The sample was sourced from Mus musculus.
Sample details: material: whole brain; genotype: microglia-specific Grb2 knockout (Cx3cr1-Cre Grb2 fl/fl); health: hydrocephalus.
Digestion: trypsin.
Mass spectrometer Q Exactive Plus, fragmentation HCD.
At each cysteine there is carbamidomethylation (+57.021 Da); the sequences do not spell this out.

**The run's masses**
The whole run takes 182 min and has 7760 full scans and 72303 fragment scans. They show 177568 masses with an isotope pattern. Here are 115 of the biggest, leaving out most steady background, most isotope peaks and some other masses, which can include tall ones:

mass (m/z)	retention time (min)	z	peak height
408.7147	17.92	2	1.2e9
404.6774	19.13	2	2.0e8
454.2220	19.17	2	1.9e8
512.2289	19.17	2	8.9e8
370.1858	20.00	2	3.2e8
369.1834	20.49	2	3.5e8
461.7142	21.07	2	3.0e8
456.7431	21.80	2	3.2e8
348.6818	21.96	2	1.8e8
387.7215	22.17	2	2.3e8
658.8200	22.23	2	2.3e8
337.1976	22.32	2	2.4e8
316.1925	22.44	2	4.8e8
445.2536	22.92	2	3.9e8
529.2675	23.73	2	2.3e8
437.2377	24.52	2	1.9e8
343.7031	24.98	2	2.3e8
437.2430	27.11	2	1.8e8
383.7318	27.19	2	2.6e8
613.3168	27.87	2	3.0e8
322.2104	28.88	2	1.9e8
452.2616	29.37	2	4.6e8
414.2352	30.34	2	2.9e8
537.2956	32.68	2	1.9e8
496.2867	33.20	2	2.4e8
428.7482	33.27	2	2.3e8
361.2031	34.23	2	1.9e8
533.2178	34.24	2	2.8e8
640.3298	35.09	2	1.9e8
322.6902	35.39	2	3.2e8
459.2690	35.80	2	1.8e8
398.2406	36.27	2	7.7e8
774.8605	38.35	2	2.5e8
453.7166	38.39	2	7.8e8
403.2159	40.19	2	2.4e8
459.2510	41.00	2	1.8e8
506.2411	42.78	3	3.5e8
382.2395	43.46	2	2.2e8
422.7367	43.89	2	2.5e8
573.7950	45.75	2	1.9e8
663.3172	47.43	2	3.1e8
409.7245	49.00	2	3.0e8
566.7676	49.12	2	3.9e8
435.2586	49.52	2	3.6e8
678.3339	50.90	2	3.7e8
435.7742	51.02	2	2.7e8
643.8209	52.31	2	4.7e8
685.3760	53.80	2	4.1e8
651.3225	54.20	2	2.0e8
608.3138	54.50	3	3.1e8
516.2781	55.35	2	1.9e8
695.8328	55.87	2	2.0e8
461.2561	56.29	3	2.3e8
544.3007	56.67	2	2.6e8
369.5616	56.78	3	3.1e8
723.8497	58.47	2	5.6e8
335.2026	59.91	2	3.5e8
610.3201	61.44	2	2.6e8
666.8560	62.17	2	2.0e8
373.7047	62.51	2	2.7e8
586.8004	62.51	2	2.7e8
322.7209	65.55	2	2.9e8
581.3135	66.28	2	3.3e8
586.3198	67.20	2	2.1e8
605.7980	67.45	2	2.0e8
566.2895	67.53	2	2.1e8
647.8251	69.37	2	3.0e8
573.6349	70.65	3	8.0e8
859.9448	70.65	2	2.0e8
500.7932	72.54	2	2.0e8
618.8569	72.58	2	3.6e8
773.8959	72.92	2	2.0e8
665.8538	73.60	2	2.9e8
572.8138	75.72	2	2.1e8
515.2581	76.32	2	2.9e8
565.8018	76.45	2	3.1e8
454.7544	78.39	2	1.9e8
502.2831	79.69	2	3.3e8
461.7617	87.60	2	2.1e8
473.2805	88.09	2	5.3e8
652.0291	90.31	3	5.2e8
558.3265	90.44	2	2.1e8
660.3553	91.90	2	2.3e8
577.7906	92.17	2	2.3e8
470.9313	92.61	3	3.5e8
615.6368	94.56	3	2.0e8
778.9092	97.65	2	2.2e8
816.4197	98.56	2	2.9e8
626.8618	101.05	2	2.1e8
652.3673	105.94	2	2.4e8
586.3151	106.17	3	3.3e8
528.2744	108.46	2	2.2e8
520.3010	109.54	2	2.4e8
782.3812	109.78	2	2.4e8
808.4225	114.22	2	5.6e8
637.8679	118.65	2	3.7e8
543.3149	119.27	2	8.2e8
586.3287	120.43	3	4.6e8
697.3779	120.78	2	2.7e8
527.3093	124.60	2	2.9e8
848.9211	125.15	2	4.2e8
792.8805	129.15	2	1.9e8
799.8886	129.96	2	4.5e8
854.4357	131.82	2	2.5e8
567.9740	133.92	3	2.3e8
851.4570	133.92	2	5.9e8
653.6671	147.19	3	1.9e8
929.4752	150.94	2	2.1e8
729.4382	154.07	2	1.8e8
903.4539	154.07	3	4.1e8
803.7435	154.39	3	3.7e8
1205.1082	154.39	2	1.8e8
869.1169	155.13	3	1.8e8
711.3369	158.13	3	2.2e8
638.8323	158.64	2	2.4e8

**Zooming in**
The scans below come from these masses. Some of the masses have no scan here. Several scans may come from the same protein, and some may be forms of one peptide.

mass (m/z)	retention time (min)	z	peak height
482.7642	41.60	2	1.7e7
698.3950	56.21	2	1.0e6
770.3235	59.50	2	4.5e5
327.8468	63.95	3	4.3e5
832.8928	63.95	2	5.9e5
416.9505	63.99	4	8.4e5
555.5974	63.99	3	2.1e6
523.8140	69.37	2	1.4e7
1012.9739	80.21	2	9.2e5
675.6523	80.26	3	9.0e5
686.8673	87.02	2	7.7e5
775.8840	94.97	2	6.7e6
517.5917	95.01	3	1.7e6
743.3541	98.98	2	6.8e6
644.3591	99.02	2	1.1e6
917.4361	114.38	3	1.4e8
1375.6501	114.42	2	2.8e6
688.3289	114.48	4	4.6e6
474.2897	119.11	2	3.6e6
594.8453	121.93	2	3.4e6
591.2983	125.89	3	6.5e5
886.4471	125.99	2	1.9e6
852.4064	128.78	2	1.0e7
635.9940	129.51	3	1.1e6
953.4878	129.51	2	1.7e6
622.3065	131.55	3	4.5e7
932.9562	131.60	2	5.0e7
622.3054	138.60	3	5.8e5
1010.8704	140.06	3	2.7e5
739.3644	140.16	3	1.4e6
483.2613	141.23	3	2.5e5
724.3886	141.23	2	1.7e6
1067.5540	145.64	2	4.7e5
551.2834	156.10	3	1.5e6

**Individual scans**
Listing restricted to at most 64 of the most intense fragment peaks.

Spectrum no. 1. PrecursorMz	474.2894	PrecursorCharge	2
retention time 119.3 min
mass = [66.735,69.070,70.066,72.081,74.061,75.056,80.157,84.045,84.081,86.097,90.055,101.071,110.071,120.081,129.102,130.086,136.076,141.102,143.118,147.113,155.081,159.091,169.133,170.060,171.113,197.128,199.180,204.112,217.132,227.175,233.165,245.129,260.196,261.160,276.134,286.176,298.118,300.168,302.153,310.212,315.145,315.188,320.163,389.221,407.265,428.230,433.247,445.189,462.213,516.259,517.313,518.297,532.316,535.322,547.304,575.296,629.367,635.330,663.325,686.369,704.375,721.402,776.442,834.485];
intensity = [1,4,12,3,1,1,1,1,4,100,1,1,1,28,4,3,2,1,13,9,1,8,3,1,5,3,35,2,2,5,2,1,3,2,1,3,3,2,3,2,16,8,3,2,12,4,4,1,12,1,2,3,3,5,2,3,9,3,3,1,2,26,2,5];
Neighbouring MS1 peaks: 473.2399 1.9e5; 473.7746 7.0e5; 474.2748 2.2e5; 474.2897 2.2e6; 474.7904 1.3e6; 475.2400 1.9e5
Sequence: IIWQFIK
Confidence: very strong, 98%
Other contenders: none close
Source protein: Isocitrate dehydrogenase [NADP], mitochondrial (Idh2, P54071) (or a close relative)
Identified fragments:
84.05,immonium Q-NH3
84.08,immonium K-NH3
86.10,immonium L/I
101.07,immonium Q
120.08,immonium F
129.10,y1-H2O
130.09,y1-NH3
147.11,y1
159.09,immonium W
199.18,a2
227.18,b2
233.17,internal FI-CO
260.20,y2
261.16,internal FI
276.13,internal QF
300.17,internal IW
315.15,internal WQ
389.22,internal QFI
407.27,y3
428.23,internal IWQ
462.21,internal WQF
517.31,y4-H2O
518.30,y4-NH3
535.32,y4
575.30,internal IWQF
704.38,y5-NH3
721.40,y5
834.49,y6

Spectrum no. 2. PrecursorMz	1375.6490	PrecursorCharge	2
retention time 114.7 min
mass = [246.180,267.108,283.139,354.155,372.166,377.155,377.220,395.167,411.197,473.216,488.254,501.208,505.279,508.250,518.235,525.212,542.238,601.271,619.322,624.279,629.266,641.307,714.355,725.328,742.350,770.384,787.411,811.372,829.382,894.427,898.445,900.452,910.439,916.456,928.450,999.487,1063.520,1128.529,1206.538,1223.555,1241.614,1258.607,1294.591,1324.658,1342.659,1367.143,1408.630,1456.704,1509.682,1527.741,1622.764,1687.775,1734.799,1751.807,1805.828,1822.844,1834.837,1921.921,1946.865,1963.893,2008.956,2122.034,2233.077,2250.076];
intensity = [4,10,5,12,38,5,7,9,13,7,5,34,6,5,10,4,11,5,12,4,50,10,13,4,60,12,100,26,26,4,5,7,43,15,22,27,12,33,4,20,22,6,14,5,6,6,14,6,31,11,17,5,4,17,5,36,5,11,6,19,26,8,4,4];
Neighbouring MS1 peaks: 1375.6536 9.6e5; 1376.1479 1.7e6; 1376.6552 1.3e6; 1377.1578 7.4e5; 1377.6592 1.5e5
Sequence: AYHEQLSVAEITNACFEPANQMVK
Confidence: very strong, 99%
Other contenders: none close
Source protein: Tubulin alpha-1A chain (Tuba1a, P68369) (or a close relative)
Identified fragments:
246.18,y2
267.11,internal HE
283.14,internal PAN
354.16,b3-H2O
372.17,b3
377.16,internal HEQ-H2O
377.22,y3
395.17,internal HEQ
411.20,internal PANQ
473.22,a4
488.25,y4-NH3
501.21,b4
505.28,y4
508.25,internal HEQL
542.24,internal PANQM
601.27,a5
619.32,y5
629.27,b5
641.31,internal PANQMV
714.36,a6
725.33,b6-NH3
742.35,b6
770.38,y7-NH3
787.41,y7
811.37,b7-H2O
829.38,b7
898.45,y8-H2O
900.45,a8
910.44,b8-H2O
916.46,y8
928.45,b8
999.49,b9
1063.52,y9
1128.53,b10
1223.56,y10
1241.61,b11
1258.61,y22(2+)
1294.59,y11
1324.66,b12-H2O
1342.66,b12
1367.14,precursor-NH3(2+)
1408.63,y12
1456.70,b13
1509.68,y13
1527.74,b14
1622.76,y14
1687.78,b15
1751.81,y15
1805.83,y16-NH3
1822.84,y16
1834.84,b16
1921.92,y17
1946.87,b17-NH3
1963.89,b17
2008.96,y18
2122.03,y19
2233.08,y20-NH3
2250.08,y20

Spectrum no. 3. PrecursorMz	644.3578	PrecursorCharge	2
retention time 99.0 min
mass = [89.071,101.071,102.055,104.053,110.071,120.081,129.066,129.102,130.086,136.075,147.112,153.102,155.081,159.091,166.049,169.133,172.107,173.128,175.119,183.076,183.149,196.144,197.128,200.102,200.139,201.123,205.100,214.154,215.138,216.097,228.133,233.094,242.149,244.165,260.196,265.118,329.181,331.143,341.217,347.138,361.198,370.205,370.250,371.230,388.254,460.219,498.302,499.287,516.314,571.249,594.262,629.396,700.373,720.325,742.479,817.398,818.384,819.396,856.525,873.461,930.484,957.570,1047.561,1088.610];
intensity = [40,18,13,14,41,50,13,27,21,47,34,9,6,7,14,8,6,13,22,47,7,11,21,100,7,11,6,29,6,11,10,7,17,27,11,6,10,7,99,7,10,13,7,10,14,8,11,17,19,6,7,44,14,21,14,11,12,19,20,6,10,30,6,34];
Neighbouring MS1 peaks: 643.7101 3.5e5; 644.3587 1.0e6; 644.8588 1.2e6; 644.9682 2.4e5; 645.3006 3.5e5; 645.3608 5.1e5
Sequence: AQMTNILQQIK
Confidence: very strong, 99%
Other contenders: none close
Source protein: RING finger protein 214 (Rnf214, Q8BFU3)
Identified fragments:
101.07,immonium Q
104.05,immonium M
129.10,y1-H2O
130.09,y1-NH3
147.11,y1
172.11,a2
183.08,b2-NH3
200.10,b2
260.20,y2
329.18,internal TNI
331.14,b3
341.22,internal NIL
347.14,internal MTN
370.21,internal LQQ
371.23,y3-NH3
388.25,y3
460.22,internal MTNI
498.30,y4-H2O
499.29,y4-NH3
516.31,y4
629.40,y5
742.48,y6
856.53,y7
957.57,y8
1088.61,y9

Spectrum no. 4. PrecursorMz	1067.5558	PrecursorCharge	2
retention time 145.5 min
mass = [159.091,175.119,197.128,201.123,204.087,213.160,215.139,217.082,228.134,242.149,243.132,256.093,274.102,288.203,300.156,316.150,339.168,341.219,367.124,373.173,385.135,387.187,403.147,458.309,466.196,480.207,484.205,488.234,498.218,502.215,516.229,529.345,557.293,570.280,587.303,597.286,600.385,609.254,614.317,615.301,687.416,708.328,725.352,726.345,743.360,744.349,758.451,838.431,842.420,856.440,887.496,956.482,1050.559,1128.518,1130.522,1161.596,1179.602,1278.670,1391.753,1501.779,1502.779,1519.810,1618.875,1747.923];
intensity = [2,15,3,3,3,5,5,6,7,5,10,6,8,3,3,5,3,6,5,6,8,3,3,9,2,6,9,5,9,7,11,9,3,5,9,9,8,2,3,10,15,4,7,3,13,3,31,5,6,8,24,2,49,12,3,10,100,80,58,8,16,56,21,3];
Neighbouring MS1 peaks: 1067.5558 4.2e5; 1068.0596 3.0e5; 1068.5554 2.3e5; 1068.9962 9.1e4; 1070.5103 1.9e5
Sequence: LEGSEVQLVEYEASAAGLIR
Confidence: very strong, 99%
Other contenders: none close
Source protein: Dipeptidyl peptidase 3 (Dpp3, Q99KK7)
Identified fragments:
175.12,y1
213.16,internal LV
215.14,a2
217.08,internal SE
228.13,internal VQ
242.15,internal QL
243.13,b2
256.09,internal EGS-H2O
274.10,internal EGS
288.20,y2
300.16,b3
316.15,internal SEV
341.22,internal VQL
373.17,internal GSEV
387.19,b4
403.15,internal EGSE
458.31,y4
488.23,a5
498.22,b5-H2O
516.23,b5
529.35,y5
587.30,a6
597.29,b6-H2O
600.39,y6
615.30,b6
687.42,y7
725.35,b7-H2O
743.36,b7
758.45,y8
838.43,b8-H2O
856.44,b8
887.50,y9
1050.56,y10
1161.60,y11-H2O
1179.60,y11
1278.67,y12
1391.75,y13
1502.78,y14-NH3
1519.81,y14
1618.88,y15
1747.92,y16

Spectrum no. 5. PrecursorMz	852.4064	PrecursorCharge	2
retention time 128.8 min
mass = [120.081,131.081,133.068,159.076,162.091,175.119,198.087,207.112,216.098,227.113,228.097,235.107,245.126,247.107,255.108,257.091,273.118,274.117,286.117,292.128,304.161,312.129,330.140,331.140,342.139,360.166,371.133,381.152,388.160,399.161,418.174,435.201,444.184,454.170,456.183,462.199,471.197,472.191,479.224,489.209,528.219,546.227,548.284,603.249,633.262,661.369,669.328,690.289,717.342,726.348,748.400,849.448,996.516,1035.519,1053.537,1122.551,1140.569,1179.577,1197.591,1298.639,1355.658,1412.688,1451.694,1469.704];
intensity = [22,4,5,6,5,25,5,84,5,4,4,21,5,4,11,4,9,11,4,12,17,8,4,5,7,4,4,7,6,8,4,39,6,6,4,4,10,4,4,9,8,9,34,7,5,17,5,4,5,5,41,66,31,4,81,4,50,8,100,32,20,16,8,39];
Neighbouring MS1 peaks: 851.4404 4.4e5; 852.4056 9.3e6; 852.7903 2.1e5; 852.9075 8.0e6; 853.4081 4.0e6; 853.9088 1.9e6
Sequence: SFGGGTGSGFTSLLMER
Confidence: very strong, 99%
Other contenders: none close
Source protein: Tubulin alpha-1A chain (Tuba1a, P68369) (or a close relative)
Identified fragments:
120.08,immonium F
131.08,internal GT-CO
159.08,internal GT
175.12,y1
198.09,internal GGT-H2O
207.11,a2
216.10,internal GGT
235.11,b2
273.12,internal GGGT
274.12,b3-H2O
292.13,b3
304.16,y2
331.14,b4-H2O
388.16,b5-H2O
418.17,y3-NH3
435.20,y3
489.21,b6-H2O
546.23,b7-H2O
548.28,y4
633.26,b8-H2O
661.37,y5
669.33,y13-H2O(2+)
690.29,b9-H2O
726.35,y15-H2O(2+)
748.40,y6
849.45,y7
996.52,y8
1035.52,y9-H2O
1053.54,y9
1122.55,y10-H2O
1140.57,y10
1179.58,y11-H2O
1197.59,y11
1298.64,y12
1355.66,y13
1412.69,y14
1451.69,y15-H2O
1469.70,y15

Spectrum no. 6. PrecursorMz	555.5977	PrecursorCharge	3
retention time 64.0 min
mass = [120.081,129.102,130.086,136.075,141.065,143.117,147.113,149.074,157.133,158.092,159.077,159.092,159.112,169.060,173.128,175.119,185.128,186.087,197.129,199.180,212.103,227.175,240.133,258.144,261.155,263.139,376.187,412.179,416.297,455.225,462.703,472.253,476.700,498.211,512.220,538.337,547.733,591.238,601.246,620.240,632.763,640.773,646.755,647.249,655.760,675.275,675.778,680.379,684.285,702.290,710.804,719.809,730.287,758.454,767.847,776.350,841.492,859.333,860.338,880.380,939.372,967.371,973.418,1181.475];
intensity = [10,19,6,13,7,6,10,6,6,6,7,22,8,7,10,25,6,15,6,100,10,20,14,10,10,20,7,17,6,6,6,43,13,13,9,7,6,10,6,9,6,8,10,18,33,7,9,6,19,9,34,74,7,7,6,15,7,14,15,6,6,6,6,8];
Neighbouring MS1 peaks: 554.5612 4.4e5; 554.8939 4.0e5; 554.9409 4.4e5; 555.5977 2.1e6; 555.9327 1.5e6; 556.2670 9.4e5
Sequence: LIASVADDEAAVPNNK, carrying a calcium ion in place of two protons (+37.947 Da) at an undetermined site
Confidence: strong, 90%
Other contenders: none close
Source protein: L-lactate dehydrogenase B chain (Ldhb, P16125)
Identified fragments:
129.10,y1-H2O
130.09,y1-NH3
141.07,internal AS-H2O
147.11,y1
157.13,internal IA-CO
159.08,internal AS
185.13,internal IA
197.13,internal VP
199.18,a2
212.10,internal PN
227.18,b2
240.13,internal ASV-H2O
258.14,internal ASV
261.16,y2
455.23,y4-NH3
472.25,y4
498.21,y9(2+)
591.24,y11(2+)
640.77,y12(2+)
675.28,y13-H2O(2+)
675.78,y13-NH3(2+)
684.29,y13(2+)
710.80,y14-H2O(2+)
719.81,y14(2+)
767.85,y15-NH3(2+)
776.35,y15(2+)
1181.48,y11

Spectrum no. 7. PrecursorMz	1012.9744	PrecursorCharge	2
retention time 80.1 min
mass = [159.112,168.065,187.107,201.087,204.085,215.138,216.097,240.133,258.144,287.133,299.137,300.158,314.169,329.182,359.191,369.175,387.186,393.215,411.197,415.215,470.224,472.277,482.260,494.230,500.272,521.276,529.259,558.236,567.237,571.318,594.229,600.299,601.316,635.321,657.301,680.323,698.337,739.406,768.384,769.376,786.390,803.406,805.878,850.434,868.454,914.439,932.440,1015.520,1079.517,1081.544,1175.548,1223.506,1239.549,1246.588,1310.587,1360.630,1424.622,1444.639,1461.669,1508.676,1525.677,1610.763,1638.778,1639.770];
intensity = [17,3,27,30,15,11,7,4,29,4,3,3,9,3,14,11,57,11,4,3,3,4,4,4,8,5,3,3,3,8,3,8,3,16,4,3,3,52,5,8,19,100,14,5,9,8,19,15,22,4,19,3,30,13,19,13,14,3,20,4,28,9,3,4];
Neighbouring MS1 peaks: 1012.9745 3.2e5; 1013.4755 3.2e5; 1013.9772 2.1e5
Sequence: SVAEITNACFEPANQM[+15.9949]VK
Confidence: very strong, 99%
Other contenders: none close
Source protein: Tubulin alpha-1A chain (Tuba1a, P68369) (or a close relative)
Identified fragments:
159.11,a2
187.11,b2
201.09,internal AE
215.14,internal IT
216.10,internal TN
240.13,b3-H2O
258.14,b3
287.13,internal TNA
314.17,internal AEI
329.18,internal ITN
359.19,a4
369.18,b4-H2O
387.19,b4
393.22,y3
411.20,internal PANQ
415.22,internal AEIT
472.28,a5
482.26,b5-H2O
500.27,b5
521.28,y4
558.24,internal PANQM[+15.9949]
571.32,y5-CH4SO
601.32,b6
635.32,y5
657.30,internal PANQM[+15.9949]V
698.34,b7-NH3
739.41,y7-CH4SO
768.38,b8-H2O
769.38,b8-NH3
786.39,b8
803.41,y7
868.45,y8-CH4SO
914.44,y8-H2O
932.44,y8
1015.52,y9-CH4SO
1079.52,y9
1175.55,y10-CH4SO
1239.55,y10
1246.59,y11-CH4SO
1310.59,y11
1360.63,y12-CH4SO
1424.62,y12
1461.67,y13-CH4SO
1525.68,y13
1638.78,y14
1639.77,y14 13C

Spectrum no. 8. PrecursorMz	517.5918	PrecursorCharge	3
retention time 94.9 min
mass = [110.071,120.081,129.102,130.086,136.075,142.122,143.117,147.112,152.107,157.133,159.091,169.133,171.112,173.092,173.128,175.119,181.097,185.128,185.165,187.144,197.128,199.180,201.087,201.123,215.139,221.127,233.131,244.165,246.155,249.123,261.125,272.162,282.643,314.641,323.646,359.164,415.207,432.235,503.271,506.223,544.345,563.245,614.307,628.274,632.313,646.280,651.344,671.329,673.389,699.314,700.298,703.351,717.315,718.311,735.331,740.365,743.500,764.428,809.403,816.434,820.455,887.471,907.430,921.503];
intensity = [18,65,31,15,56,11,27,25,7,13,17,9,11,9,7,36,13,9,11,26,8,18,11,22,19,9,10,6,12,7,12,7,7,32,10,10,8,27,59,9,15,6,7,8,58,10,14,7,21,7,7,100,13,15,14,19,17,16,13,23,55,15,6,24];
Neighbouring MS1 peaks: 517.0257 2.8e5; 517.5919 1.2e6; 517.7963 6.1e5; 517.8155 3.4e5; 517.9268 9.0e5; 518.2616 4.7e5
Sequence: M[+15.9949]LSNTTAIAEAWAR
Confidence: very strong, 99%
Other contenders: none close
Source protein: Tubulin alpha-1A chain (Tuba1a, P68369) (or a close relative)
Identified fragments:
159.09,immonium W
175.12,y1
197.13,b2-CH4SO
233.13,a2
246.16,y2
261.13,b2
415.21,y3-NH3
432.24,y3
503.27,y4
563.25,b5
614.31,y5-H2O
632.31,y5
646.28,b6-H2O
703.35,y6
717.32,b7-H2O
718.31,b7-NH3
735.33,b7
816.43,y7
887.47,y8

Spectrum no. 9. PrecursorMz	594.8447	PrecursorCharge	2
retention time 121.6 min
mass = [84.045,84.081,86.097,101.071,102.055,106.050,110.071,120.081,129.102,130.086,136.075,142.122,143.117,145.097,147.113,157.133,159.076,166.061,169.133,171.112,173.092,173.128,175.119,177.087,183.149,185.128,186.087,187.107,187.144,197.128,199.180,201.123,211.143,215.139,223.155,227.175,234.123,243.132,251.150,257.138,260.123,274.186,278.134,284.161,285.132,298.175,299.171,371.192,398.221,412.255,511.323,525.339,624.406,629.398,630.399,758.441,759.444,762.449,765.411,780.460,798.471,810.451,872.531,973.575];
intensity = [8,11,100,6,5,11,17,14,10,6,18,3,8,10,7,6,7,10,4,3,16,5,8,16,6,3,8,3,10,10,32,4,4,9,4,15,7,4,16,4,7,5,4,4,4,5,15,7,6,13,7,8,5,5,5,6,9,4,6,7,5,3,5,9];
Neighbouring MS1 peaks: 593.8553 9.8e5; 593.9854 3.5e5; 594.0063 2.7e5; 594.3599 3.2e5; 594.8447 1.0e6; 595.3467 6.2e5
Sequence: LIGQIVSSITAS
Confidence: very strong, 99%
Other contenders: none close
Source protein: Tubulin alpha-1A chain (Tuba1a, P68369) (or a close relative)
Identified fragments:
84.05,immonium Q-NH3
86.10,immonium L/I
101.07,immonium Q
106.05,y1
159.08,y2-H2O
177.09,y2
199.18,a2
227.18,b2
260.12,y3-H2O
278.13,y3
299.17,internal IGQ
412.26,b4
525.34,b5
624.41,b6
780.46,b8-H2O
798.47,b8

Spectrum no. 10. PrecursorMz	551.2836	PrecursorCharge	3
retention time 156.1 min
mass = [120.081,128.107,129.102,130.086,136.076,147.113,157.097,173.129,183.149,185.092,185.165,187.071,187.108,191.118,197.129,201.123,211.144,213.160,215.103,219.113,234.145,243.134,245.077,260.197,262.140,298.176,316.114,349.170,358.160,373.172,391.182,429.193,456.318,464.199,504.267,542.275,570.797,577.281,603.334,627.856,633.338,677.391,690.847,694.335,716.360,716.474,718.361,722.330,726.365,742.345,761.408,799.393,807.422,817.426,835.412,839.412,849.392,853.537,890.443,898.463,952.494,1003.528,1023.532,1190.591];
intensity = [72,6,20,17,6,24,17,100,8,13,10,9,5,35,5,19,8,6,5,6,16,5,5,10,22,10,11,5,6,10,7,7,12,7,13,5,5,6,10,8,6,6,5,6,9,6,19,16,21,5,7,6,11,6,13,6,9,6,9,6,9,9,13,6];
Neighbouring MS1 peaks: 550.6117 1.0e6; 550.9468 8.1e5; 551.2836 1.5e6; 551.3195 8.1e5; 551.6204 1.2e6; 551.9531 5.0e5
Sequence: none found

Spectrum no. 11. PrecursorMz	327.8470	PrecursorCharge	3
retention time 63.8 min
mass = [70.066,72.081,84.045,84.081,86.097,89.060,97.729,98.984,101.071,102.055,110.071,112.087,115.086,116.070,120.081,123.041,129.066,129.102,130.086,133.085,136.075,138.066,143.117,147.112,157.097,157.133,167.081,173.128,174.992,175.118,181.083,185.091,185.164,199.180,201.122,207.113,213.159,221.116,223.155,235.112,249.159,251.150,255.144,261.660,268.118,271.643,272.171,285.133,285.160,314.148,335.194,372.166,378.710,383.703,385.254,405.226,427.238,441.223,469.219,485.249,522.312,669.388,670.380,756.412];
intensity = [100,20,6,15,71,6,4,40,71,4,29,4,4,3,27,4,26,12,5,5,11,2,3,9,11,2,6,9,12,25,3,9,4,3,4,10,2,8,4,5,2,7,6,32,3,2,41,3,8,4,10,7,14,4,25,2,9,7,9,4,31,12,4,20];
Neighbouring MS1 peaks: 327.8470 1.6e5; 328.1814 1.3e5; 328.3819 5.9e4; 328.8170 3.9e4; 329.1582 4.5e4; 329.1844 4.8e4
Sequence: GAPSFHLPR
Confidence: very strong, 99%
Other contenders: none close
Source protein: Nitric oxide synthase 1 (Nos1, Q9Z0J4)
Identified fragments:
70.07,immonium P
86.10,immonium L/I
101.07,a2
110.07,immonium H
112.09,immonium R-NH3
120.08,immonium F
129.07,b2
157.10,internal PS-CO
167.08,internal PS-H2O
175.12,y1
185.09,internal PS
223.16,internal HL-CO
251.15,internal HL
255.14,y2-NH3
261.66,y4(2+)
272.17,y2
285.13,internal FH
285.16,y7(3+)
335.19,y5(2+)
372.17,internal SFH
378.71,y6(2+)
385.25,y3
427.24,y7(2+)
469.22,internal PSFH
485.25,internal SFHL
522.31,y4
756.41,y6

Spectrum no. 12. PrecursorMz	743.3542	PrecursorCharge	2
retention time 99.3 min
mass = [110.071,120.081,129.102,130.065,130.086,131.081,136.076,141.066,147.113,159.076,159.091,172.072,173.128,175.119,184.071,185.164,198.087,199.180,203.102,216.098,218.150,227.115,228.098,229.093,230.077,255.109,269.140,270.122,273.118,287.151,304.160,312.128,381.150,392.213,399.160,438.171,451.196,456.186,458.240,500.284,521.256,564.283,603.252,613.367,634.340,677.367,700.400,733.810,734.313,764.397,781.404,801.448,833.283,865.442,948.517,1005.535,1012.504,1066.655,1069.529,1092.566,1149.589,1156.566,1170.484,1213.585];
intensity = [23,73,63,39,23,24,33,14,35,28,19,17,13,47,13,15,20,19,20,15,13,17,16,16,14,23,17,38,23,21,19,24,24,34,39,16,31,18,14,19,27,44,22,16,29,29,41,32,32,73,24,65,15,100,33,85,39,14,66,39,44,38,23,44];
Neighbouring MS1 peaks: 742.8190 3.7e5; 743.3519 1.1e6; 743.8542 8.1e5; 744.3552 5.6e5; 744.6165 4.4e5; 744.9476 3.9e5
Sequence: GGGTGSGFTSLLM[+15.9949]ER
Confidence: very strong, 99%
Other contenders: none close
Source protein: Tubulin alpha-1A chain (Tuba1a, P68369) (or a close relative)
Identified fragments:
120.08,immonium F
172.07,b3
175.12,y1
198.09,internal GGT-H2O
216.10,internal GGT
255.11,b4-H2O
273.12,b4
304.16,y2
312.13,b5-H2O
399.16,b6-H2O
451.20,y3
456.19,b7-H2O
500.28,y4-CH4SO
564.28,y4
603.25,b8-H2O
613.37,y5-CH4SO
677.37,y5
700.40,y6-CH4SO
764.40,y6
801.45,y7-CH4SO
865.44,y7
948.52,y8-CH4SO
1005.54,y9-CH4SO
1012.50,y8
1069.53,y9
1092.57,y10-CH4SO
1149.59,y11-CH4SO
1156.57,y10
1213.59,y11

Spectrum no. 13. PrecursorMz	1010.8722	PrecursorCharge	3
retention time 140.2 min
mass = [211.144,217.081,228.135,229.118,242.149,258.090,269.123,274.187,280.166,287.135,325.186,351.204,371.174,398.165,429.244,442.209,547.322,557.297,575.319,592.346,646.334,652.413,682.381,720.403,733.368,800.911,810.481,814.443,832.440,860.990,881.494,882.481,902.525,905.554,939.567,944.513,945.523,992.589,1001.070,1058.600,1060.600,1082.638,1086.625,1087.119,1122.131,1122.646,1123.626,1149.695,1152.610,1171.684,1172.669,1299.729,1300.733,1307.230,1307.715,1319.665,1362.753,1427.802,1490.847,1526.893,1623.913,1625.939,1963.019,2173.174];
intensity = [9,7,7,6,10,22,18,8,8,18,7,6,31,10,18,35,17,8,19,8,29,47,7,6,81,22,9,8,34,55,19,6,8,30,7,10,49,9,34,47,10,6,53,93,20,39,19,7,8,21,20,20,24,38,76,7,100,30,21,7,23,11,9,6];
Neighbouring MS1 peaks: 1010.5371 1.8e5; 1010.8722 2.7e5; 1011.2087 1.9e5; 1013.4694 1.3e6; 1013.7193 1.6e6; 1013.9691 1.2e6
Sequence: AQSEPCLAPVGDLSLKPLCSPGVPPALVR selected as M+2
Confidence: strong, 90%
Other contenders: none close
Source protein: SH2 domain-containing protein 5 (Sh2d5, Q8JZW5)
Identified fragments:
269.12,b3-H2O
274.19,y2
287.14,b3
325.19,internal APVG
351.20,internal PGVP
371.17,internal PCL
398.17,b4-H2O
442.21,internal PCLA
652.41,y6
902.53,y17(2+)
905.55,y9
992.59,y10
1122.13,y22(2+)
1152.61,y11
1362.75,y13
1490.85,y14

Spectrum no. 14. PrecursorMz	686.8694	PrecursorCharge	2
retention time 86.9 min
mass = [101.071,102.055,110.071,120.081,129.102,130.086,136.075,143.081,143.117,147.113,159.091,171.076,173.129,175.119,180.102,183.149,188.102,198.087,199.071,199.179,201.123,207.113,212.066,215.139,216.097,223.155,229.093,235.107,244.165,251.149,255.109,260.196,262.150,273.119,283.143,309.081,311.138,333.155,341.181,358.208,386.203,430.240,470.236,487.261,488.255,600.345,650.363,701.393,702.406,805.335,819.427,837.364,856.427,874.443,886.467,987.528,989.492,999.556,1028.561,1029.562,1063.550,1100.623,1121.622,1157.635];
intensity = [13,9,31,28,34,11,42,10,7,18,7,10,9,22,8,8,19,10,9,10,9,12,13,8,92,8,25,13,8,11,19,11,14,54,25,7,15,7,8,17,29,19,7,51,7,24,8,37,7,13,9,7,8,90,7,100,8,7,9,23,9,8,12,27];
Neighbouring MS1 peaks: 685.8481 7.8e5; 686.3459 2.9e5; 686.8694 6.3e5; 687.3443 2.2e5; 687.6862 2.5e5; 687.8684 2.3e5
Sequence: TNGLSSRQERPK
Confidence: moderate, 70%
Other contenders: another sequence or form [very weak, 30%]
Source protein: Pleckstrin homology domain-containing family A member 6 (Plekha6, Q7TQG1), if the peptide is right
Identified fragments:
101.07,immonium Q
102.06,immonium E
129.10,y1-H2O
130.09,y1-NH3
147.11,y1
188.10,a2
198.09,b2-H2O
199.07,b2-NH3
216.10,b2
244.17,y2
255.11,b3-H2O
273.12,b3
358.21,a4
386.20,b4
987.53,y8
1100.62,y9
1157.64,y10

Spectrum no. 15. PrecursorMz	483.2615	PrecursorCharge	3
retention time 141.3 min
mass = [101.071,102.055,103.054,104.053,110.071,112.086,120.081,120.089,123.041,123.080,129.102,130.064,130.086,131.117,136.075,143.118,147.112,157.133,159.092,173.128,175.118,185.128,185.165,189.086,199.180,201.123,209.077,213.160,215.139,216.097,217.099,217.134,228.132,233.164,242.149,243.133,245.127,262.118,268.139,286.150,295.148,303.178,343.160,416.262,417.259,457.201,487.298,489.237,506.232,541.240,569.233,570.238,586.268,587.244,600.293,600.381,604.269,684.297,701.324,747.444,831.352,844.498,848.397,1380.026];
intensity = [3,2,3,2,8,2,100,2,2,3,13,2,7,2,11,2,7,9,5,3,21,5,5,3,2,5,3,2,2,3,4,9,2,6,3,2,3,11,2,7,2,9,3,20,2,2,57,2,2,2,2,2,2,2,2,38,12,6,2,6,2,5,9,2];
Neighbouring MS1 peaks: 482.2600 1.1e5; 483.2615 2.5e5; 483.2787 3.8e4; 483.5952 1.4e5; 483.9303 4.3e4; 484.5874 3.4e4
Sequence: FNLNDPFLALQR
Confidence: very strong, 99%
Other contenders: none close
Source protein: Cortactin-binding protein 2 (Cttnbp2, B9EJA2)
Identified fragments:
101.07,immonium Q
112.09,immonium R-NH3
120.08,immonium F
157.13,internal LA-CO
175.12,y1
185.13,internal LA
217.13,internal PF-CO
228.13,internal NL
242.15,internal LQ
245.13,internal PF
262.12,b2
286.15,y2-NH3
303.18,y2
343.16,internal LND
416.26,y3
457.20,internal NLND
487.30,y4
489.24,b4
586.27,b5-H2O
587.24,b5-NH3
600.38,y5
604.27,b5
684.30,b6-NH3
701.32,b6
747.44,y6
831.35,b7-NH3
844.50,y7
848.40,b7

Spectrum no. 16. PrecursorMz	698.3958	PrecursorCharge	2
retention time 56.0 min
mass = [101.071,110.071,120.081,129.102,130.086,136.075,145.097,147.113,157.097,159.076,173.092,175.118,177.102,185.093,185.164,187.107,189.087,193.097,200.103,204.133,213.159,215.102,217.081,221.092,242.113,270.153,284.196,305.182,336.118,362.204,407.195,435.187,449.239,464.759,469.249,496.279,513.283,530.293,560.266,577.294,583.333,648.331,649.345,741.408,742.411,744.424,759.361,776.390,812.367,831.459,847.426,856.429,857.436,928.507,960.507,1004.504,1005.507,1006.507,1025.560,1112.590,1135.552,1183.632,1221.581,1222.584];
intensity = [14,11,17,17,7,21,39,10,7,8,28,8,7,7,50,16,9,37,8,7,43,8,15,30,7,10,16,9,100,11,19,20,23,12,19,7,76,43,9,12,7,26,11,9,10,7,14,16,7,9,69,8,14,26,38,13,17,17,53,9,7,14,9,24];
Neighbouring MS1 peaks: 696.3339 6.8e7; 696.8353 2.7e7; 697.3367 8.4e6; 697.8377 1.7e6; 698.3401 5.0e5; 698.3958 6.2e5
Sequence: IVASPPSTLPQGTK
Confidence: very strong, 99%
Other contenders: none close
Source protein: Cortactin-binding protein 2 (Cttnbp2, B9EJA2)
Identified fragments:
101.07,immonium Q
129.10,y1-H2O
130.09,y1-NH3
147.11,y1
185.16,a2
213.16,b2
284.20,b3
305.18,y3
464.76,y9(2+)
496.28,internal PPSTL
513.28,y10(2+)
530.29,y5
744.42,y7
831.46,y8
928.51,y9
1025.56,y10
1112.59,y11
1183.63,y12
Probably mixed in: GYDVIAQAQSGTGK (2+, m/z 697.85): y2 204.13, b2 221.09, b3 336.12, y4 362.20, b4 435.19, y6 577.29, y7 648.33, y8 776.39, y9 847.43, y10 960.51

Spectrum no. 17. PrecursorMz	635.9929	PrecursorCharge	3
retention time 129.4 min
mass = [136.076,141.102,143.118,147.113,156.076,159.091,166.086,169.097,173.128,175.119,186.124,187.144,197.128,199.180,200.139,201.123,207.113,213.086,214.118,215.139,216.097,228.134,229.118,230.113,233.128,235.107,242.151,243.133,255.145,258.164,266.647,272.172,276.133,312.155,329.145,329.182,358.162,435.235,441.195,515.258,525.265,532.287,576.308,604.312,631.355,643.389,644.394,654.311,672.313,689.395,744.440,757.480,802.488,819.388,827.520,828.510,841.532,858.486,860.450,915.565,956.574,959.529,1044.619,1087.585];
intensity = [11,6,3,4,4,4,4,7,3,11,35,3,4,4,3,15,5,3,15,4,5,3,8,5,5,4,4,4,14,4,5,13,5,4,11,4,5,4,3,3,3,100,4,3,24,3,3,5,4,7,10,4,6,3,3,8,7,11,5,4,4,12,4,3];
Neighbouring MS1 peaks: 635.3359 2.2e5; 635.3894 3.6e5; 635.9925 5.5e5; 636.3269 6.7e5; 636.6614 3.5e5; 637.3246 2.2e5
Sequence: NVDLTEFQTNLVPYPR
Confidence: very strong, 99%
Other contenders: none close
Source protein: Tubulin alpha-1A chain (Tuba1a, P68369) (or a close relative)
Identified fragments:
136.08,immonium Y
175.12,y1
186.12,a2
187.14,internal LT-CO
197.13,internal VP
200.14,internal NL-CO
201.12,internal DL-CO
214.12,b2
215.14,internal LT
216.10,internal TN
228.13,internal NL
229.12,internal DL
230.11,internal QT
255.15,y2-NH3
266.65,y4(2+)
272.17,y2
276.13,internal FQ
329.15,b3
329.18,internal TNL
435.24,y3
515.26,y4-NH3
525.27,b5-H2O
532.29,y4
631.36,y5
654.31,b6-H2O
672.31,b6
744.44,y6
819.39,b7
858.49,y7
959.53,y8
1087.59,y9

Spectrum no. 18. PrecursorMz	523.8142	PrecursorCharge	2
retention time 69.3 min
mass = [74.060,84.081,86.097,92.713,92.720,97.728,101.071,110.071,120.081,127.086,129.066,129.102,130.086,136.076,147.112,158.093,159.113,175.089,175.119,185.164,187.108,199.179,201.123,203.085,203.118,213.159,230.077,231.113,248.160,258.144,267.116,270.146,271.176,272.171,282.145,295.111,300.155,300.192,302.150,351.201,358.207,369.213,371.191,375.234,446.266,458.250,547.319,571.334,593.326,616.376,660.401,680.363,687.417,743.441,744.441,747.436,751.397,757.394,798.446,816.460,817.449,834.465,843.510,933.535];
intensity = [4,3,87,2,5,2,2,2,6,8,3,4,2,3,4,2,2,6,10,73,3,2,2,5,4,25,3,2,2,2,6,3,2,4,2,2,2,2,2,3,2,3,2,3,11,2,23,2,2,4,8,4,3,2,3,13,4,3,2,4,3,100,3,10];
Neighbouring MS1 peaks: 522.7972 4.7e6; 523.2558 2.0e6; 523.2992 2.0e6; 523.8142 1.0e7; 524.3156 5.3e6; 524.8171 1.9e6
Sequence: IVSSITASLR
Confidence: very strong, 99%
Other contenders: none close
Source protein: Tubulin alpha-1A chain (Tuba1a, P68369) (or a close relative)
Identified fragments:
74.06,immonium T
86.10,immonium L/I
158.09,y1-NH3
159.11,internal VS-CO
175.12,y1
185.16,a2
187.11,internal VS
201.12,internal SI
213.16,b2
271.18,y2-NH3
300.19,b3
358.21,y3-NH3
369.21,b4-H2O
375.23,y3
547.32,y5
660.40,y6
747.44,y7
816.46,y8-H2O
834.47,y8
933.54,y9

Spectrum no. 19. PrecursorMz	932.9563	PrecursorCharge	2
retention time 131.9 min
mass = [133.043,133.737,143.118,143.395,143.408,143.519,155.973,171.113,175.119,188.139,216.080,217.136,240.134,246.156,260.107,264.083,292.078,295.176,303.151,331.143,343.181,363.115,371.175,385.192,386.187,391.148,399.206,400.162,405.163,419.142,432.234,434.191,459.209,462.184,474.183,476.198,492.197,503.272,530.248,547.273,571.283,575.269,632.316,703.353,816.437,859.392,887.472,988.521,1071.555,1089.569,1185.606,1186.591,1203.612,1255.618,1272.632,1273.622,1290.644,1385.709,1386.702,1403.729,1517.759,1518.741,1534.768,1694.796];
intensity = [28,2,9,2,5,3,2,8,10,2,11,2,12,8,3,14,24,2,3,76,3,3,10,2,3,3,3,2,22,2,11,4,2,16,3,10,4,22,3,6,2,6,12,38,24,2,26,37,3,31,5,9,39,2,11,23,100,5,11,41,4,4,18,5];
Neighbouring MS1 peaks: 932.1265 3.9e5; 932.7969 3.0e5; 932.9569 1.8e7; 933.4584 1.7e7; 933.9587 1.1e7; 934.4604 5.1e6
Compared with scan 8, this peptide measures about 314.14 Da heavier. Shared peaks include scan 8's y1, y2, y3, y4, y5, y6, y7 and y8. Moved by the same mass: that scan's b2 to 575.27 (b5 here).
Sequence: AVCMLSNTTAIAEAWAR
Confidence: very strong, 99%
Other contenders: none close
Source protein: Tubulin alpha-1A chain (Tuba1a, P68369) (or a close relative)
Identified fragments:
133.04,immonium C(cam)
143.12,a2
171.11,b2
175.12,y1
246.16,y2
260.11,internal VC
264.08,internal CM-CO
292.08,internal CM
303.15,a3
331.14,b3
391.15,internal VCM
405.16,internal CML
432.23,y3
434.19,a4
462.18,b4
492.20,internal CMLS
503.27,y4
547.27,a5
575.27,b5
632.32,y5
703.35,y6
816.44,y7
887.47,y8
988.52,y9
1071.56,y10-H2O
1089.57,y10
1185.61,y11-H2O
1186.59,y11-NH3
1203.61,y11
1272.63,y12-H2O
1273.62,y12-NH3
1290.64,y12
1385.71,y13-H2O
1386.70,y13-NH3
1403.73,y13
1534.77,y14
1694.80,y15

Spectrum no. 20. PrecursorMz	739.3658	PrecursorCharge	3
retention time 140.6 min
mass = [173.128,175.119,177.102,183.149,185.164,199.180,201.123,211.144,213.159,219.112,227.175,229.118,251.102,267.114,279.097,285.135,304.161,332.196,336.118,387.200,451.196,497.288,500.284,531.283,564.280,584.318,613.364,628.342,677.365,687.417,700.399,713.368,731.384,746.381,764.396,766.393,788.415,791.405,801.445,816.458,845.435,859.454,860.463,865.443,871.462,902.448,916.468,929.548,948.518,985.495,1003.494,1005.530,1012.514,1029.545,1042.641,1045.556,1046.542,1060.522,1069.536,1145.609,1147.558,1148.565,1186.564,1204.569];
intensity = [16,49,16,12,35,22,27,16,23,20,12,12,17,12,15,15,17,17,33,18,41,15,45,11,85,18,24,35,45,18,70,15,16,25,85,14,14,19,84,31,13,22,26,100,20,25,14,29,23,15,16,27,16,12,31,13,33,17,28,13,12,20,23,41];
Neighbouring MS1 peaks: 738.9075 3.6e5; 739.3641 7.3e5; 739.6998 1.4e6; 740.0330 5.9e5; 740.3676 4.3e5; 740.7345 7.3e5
Relative to scan 12, the neutral mass is about 730.38 Da heavier. Recurring here: that scan's y2, y3, y4, y5, y6, y7, y8 and y9. Moved by the same mass: scan 12's b3 to 902.45 (b9 here), b4 to 1003.49 (b10 here).
Sequence: LVFHSFGGGTGSGFTSLLM[+15.9949]ER
Confidence: very strong, 99%
Other contenders: none close
Source protein: Tubulin alpha-1A chain (Tuba1a, P68369) (or a close relative)
Identified fragments:
173.13,internal SL-CO
175.12,y1
185.16,a2
199.18,internal LL-CO
201.12,internal SL
213.16,b2
227.18,internal LL
285.14,internal FH
304.16,y2
387.20,y3-CH4SO
451.20,y3
497.29,b4
500.28,y4-CH4SO
564.28,y4
584.32,b5
613.36,y5-CH4SO
677.37,y5
700.40,y6-CH4SO
713.37,b6-H2O
731.38,b6
746.38,y6-H2O
764.40,y6
788.42,b7
801.45,y7-CH4SO
845.44,b8
865.44,y7
902.45,b9
948.52,y8-CH4SO
985.50,b10-H2O
1003.49,b10
1005.53,y9-CH4SO
1012.51,y8
1060.52,b11
1069.54,y9
1147.56,b12
1186.56,b13-H2O
1204.57,b13

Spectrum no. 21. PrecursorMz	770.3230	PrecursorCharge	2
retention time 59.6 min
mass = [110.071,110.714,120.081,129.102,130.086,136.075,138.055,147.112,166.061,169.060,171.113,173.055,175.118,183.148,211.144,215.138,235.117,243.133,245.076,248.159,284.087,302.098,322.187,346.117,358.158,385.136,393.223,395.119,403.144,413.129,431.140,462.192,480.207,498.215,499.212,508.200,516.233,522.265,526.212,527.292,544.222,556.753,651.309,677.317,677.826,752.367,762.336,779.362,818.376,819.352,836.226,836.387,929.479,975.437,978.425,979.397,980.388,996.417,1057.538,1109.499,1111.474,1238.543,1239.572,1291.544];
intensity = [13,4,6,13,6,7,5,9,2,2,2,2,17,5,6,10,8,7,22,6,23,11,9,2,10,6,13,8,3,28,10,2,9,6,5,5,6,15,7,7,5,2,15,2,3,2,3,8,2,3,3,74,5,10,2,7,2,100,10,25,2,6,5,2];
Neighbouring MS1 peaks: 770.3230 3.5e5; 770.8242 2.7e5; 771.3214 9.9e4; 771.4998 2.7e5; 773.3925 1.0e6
Sequence: EGDELCGQEEAFR
Confidence: very strong, 99%
Other contenders: none close
Source protein: Nitric oxide synthase 1 (Nos1, Q9Z0J4)
Identified fragments:
120.08,immonium F
169.06,b2-H2O
173.06,internal GD
175.12,y1
215.14,internal EL-CO
243.13,internal EL
245.08,internal DE
284.09,b3-H2O
302.10,b3
322.19,y2
346.12,internal CGQ
358.16,internal DEL
393.22,y3
403.14,a4
413.13,b4-H2O
431.14,b4
522.27,y4
526.21,b5-H2O
544.22,b5
651.31,y5
762.34,y6-NH3
779.36,y6
818.38,y7-H2O
836.39,y7
979.40,y8-NH3
996.42,y8
1109.50,y9
1238.54,y10

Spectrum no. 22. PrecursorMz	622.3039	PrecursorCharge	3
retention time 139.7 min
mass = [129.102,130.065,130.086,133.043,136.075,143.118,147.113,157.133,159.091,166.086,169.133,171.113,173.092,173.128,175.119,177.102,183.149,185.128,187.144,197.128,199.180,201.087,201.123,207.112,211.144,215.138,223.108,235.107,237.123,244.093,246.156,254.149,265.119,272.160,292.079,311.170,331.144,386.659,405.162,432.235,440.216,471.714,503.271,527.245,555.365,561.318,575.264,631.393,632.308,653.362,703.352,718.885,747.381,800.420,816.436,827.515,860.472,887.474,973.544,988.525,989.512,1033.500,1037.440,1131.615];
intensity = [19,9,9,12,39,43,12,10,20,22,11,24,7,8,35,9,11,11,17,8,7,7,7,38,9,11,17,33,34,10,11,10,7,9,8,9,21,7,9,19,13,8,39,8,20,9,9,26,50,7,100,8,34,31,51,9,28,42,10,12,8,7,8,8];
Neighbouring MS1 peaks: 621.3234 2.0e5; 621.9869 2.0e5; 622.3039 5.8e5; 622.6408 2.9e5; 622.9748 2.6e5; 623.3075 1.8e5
Same neutral mass as scan 19, in a different charge state, but 8 min later. Recurring here: scan 19's y1, y2, y3, y4, y6, y7, y8 and y9.
Sequence: AVCMLSNTTAIAEAWAR
Confidence: very strong, 99%
Other contenders: none close
Source protein: Tubulin alpha-1A chain (Tuba1a, P68369) (or a close relative)
Identified fragments:
133.04,immonium C(cam)
143.12,a2
157.13,internal AI-CO
159.09,immonium W
171.11,b2
173.09,internal TA
173.13,internal LS-CO
175.12,y1
185.13,internal AI
201.09,internal AE
201.12,internal LS
246.16,y2
292.08,internal CM
331.14,b3
405.16,internal CML
432.24,y3
503.27,y4
575.26,b5
703.35,y6
816.44,y7
887.47,y8
988.53,y9

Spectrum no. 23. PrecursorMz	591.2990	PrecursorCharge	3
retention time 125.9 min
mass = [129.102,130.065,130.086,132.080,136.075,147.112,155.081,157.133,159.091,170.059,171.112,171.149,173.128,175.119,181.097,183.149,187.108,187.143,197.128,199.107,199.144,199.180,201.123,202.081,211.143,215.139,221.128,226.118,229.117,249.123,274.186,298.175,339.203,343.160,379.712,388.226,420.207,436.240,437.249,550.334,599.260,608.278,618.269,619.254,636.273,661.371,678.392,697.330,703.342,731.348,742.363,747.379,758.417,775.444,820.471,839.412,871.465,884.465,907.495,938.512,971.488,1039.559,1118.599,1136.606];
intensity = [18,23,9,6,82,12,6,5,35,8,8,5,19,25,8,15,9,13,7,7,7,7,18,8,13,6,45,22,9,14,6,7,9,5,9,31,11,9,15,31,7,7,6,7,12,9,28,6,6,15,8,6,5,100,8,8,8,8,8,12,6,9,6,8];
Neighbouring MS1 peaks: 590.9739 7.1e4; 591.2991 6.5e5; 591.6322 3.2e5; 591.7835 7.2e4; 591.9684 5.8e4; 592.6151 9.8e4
Sequence: TFSNWPTYPQLYVR
Confidence: very strong, 99%
Other contenders: none close
Source protein: Glutaredoxin-3 (Glrx3, Q9CQM9)
Identified fragments:
136.08,immonium Y
159.09,immonium W
171.11,internal PT-CO
175.12,y1
181.10,internal PT-H2O
199.11,internal PT
202.08,internal SN
221.13,a2
226.12,internal PQ
249.12,b2
274.19,y2
339.20,internal PQL
379.71,y6-NH3(2+)
388.23,y6(2+)
437.25,y3
550.33,y4
608.28,a5
618.27,b5-H2O
619.25,b5-NH3
636.27,b5
661.37,y5-NH3
678.39,y5
758.42,y6-NH3
775.44,y6
938.51,y7
1039.56,y8
1118.60,y9-H2O
1136.61,y9

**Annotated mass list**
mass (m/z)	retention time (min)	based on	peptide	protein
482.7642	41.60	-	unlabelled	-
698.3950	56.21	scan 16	IVASPPSTLPQGTK	Cttnbp2
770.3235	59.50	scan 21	EGDELCGQEEAFR	Nos1
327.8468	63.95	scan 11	GAPSFHLPR	Nos1
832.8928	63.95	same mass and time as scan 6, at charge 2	LIASVADDEAAVPNNK and a calcium ion in place of two protons (+37.947 Da), position not fixed by the fragments	Ldhb
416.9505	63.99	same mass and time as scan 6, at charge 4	LIASVADDEAAVPNNK and a calcium ion in place of two protons (+37.947 Da), position not fixed by the fragments	Ldhb
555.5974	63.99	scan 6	LIASVADDEAAVPNNK, carrying a calcium ion in place of two protons (+37.947 Da) at an undetermined site	Ldhb
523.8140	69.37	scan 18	IVSSITASLR	Tuba1a (or a close relative)
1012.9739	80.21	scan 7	SVAEITNACFEPANQM[+15.9949]VK	Tuba1a (or a close relative)
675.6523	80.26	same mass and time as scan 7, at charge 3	SVAEITNACFEPANQM[+15.9949]VK	Tuba1a (or a close relative)
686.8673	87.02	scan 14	TNGLSSRQERPK (uncertain)	Plekha6, if the peptide is right
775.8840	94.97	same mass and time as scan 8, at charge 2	M[+15.9949]LSNTTAIAEAWAR	Tuba1a (or a close relative)
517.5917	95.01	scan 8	M[+15.9949]LSNTTAIAEAWAR	Tuba1a (or a close relative)
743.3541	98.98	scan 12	GGGTGSGFTSLLM[+15.9949]ER	Tuba1a (or a close relative)
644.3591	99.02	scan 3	AQMTNILQQIK	Rnf214
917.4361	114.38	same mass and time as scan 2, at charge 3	AYHEQLSVAEITNACFEPANQMVK	Tuba1a (or a close relative)
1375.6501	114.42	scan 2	AYHEQLSVAEITNACFEPANQMVK	Tuba1a (or a close relative)
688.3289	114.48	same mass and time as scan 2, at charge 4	AYHEQLSVAEITNACFEPANQMVK	Tuba1a (or a close relative)
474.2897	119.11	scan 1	IIWQFIK	Idh2 (or a close relative)
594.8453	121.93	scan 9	LIGQIVSSITAS	Tuba1a (or a close relative)
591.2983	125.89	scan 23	TFSNWPTYPQLYVR	Glrx3
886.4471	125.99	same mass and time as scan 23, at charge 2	TFSNWPTYPQLYVR	Glrx3
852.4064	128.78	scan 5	SFGGGTGSGFTSLLMER	Tuba1a (or a close relative)
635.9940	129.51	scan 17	NVDLTEFQTNLVPYPR	Tuba1a (or a close relative)
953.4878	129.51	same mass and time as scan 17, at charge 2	NVDLTEFQTNLVPYPR	Tuba1a (or a close relative)
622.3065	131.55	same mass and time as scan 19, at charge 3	AVCMLSNTTAIAEAWAR	Tuba1a (or a close relative)
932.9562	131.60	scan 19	AVCMLSNTTAIAEAWAR	Tuba1a (or a close relative)
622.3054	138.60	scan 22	AVCMLSNTTAIAEAWAR	Tuba1a (or a close relative)
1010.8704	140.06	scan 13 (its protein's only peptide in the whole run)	AQSEPCLAPVGDLSLKPLCSPGVPPALVR selected as M+2	Sh2d5 (rests on one peptide)
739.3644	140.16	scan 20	LVFHSFGGGTGSGFTSLLM[+15.9949]ER	Tuba1a (or a close relative)
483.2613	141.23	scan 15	FNLNDPFLALQR	Cttnbp2
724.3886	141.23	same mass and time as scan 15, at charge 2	FNLNDPFLALQR	Cttnbp2
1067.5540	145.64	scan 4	LEGSEVQLVEYEASAAGLIR	Dpp3
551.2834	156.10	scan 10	unlabelled	-

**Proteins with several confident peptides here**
- Scans 2, 5, 7, 8, 9, 12, 17, 18, 19, 20 and 22: 10 peptides of Tubulin alpha-1A chain (Tuba1a, P68369). These scans cover residues 136-156, 230-243, 249-264, 281-304 and 374-390 of its 451 residues. Each could also come from a close relative.
- Scans 11 and 21: 2 peptides of Nitric oxide synthase 1 (Nos1, Q9Z0J4). These scans cover residues 916-928 and 1230-1238 of its 1429 residues.
- Scans 15 and 16: 2 peptides of Cortactin-binding protein 2 (Cttnbp2, B9EJA2). These scans cover residues 78-89 and 573-586 of its 1648 residues.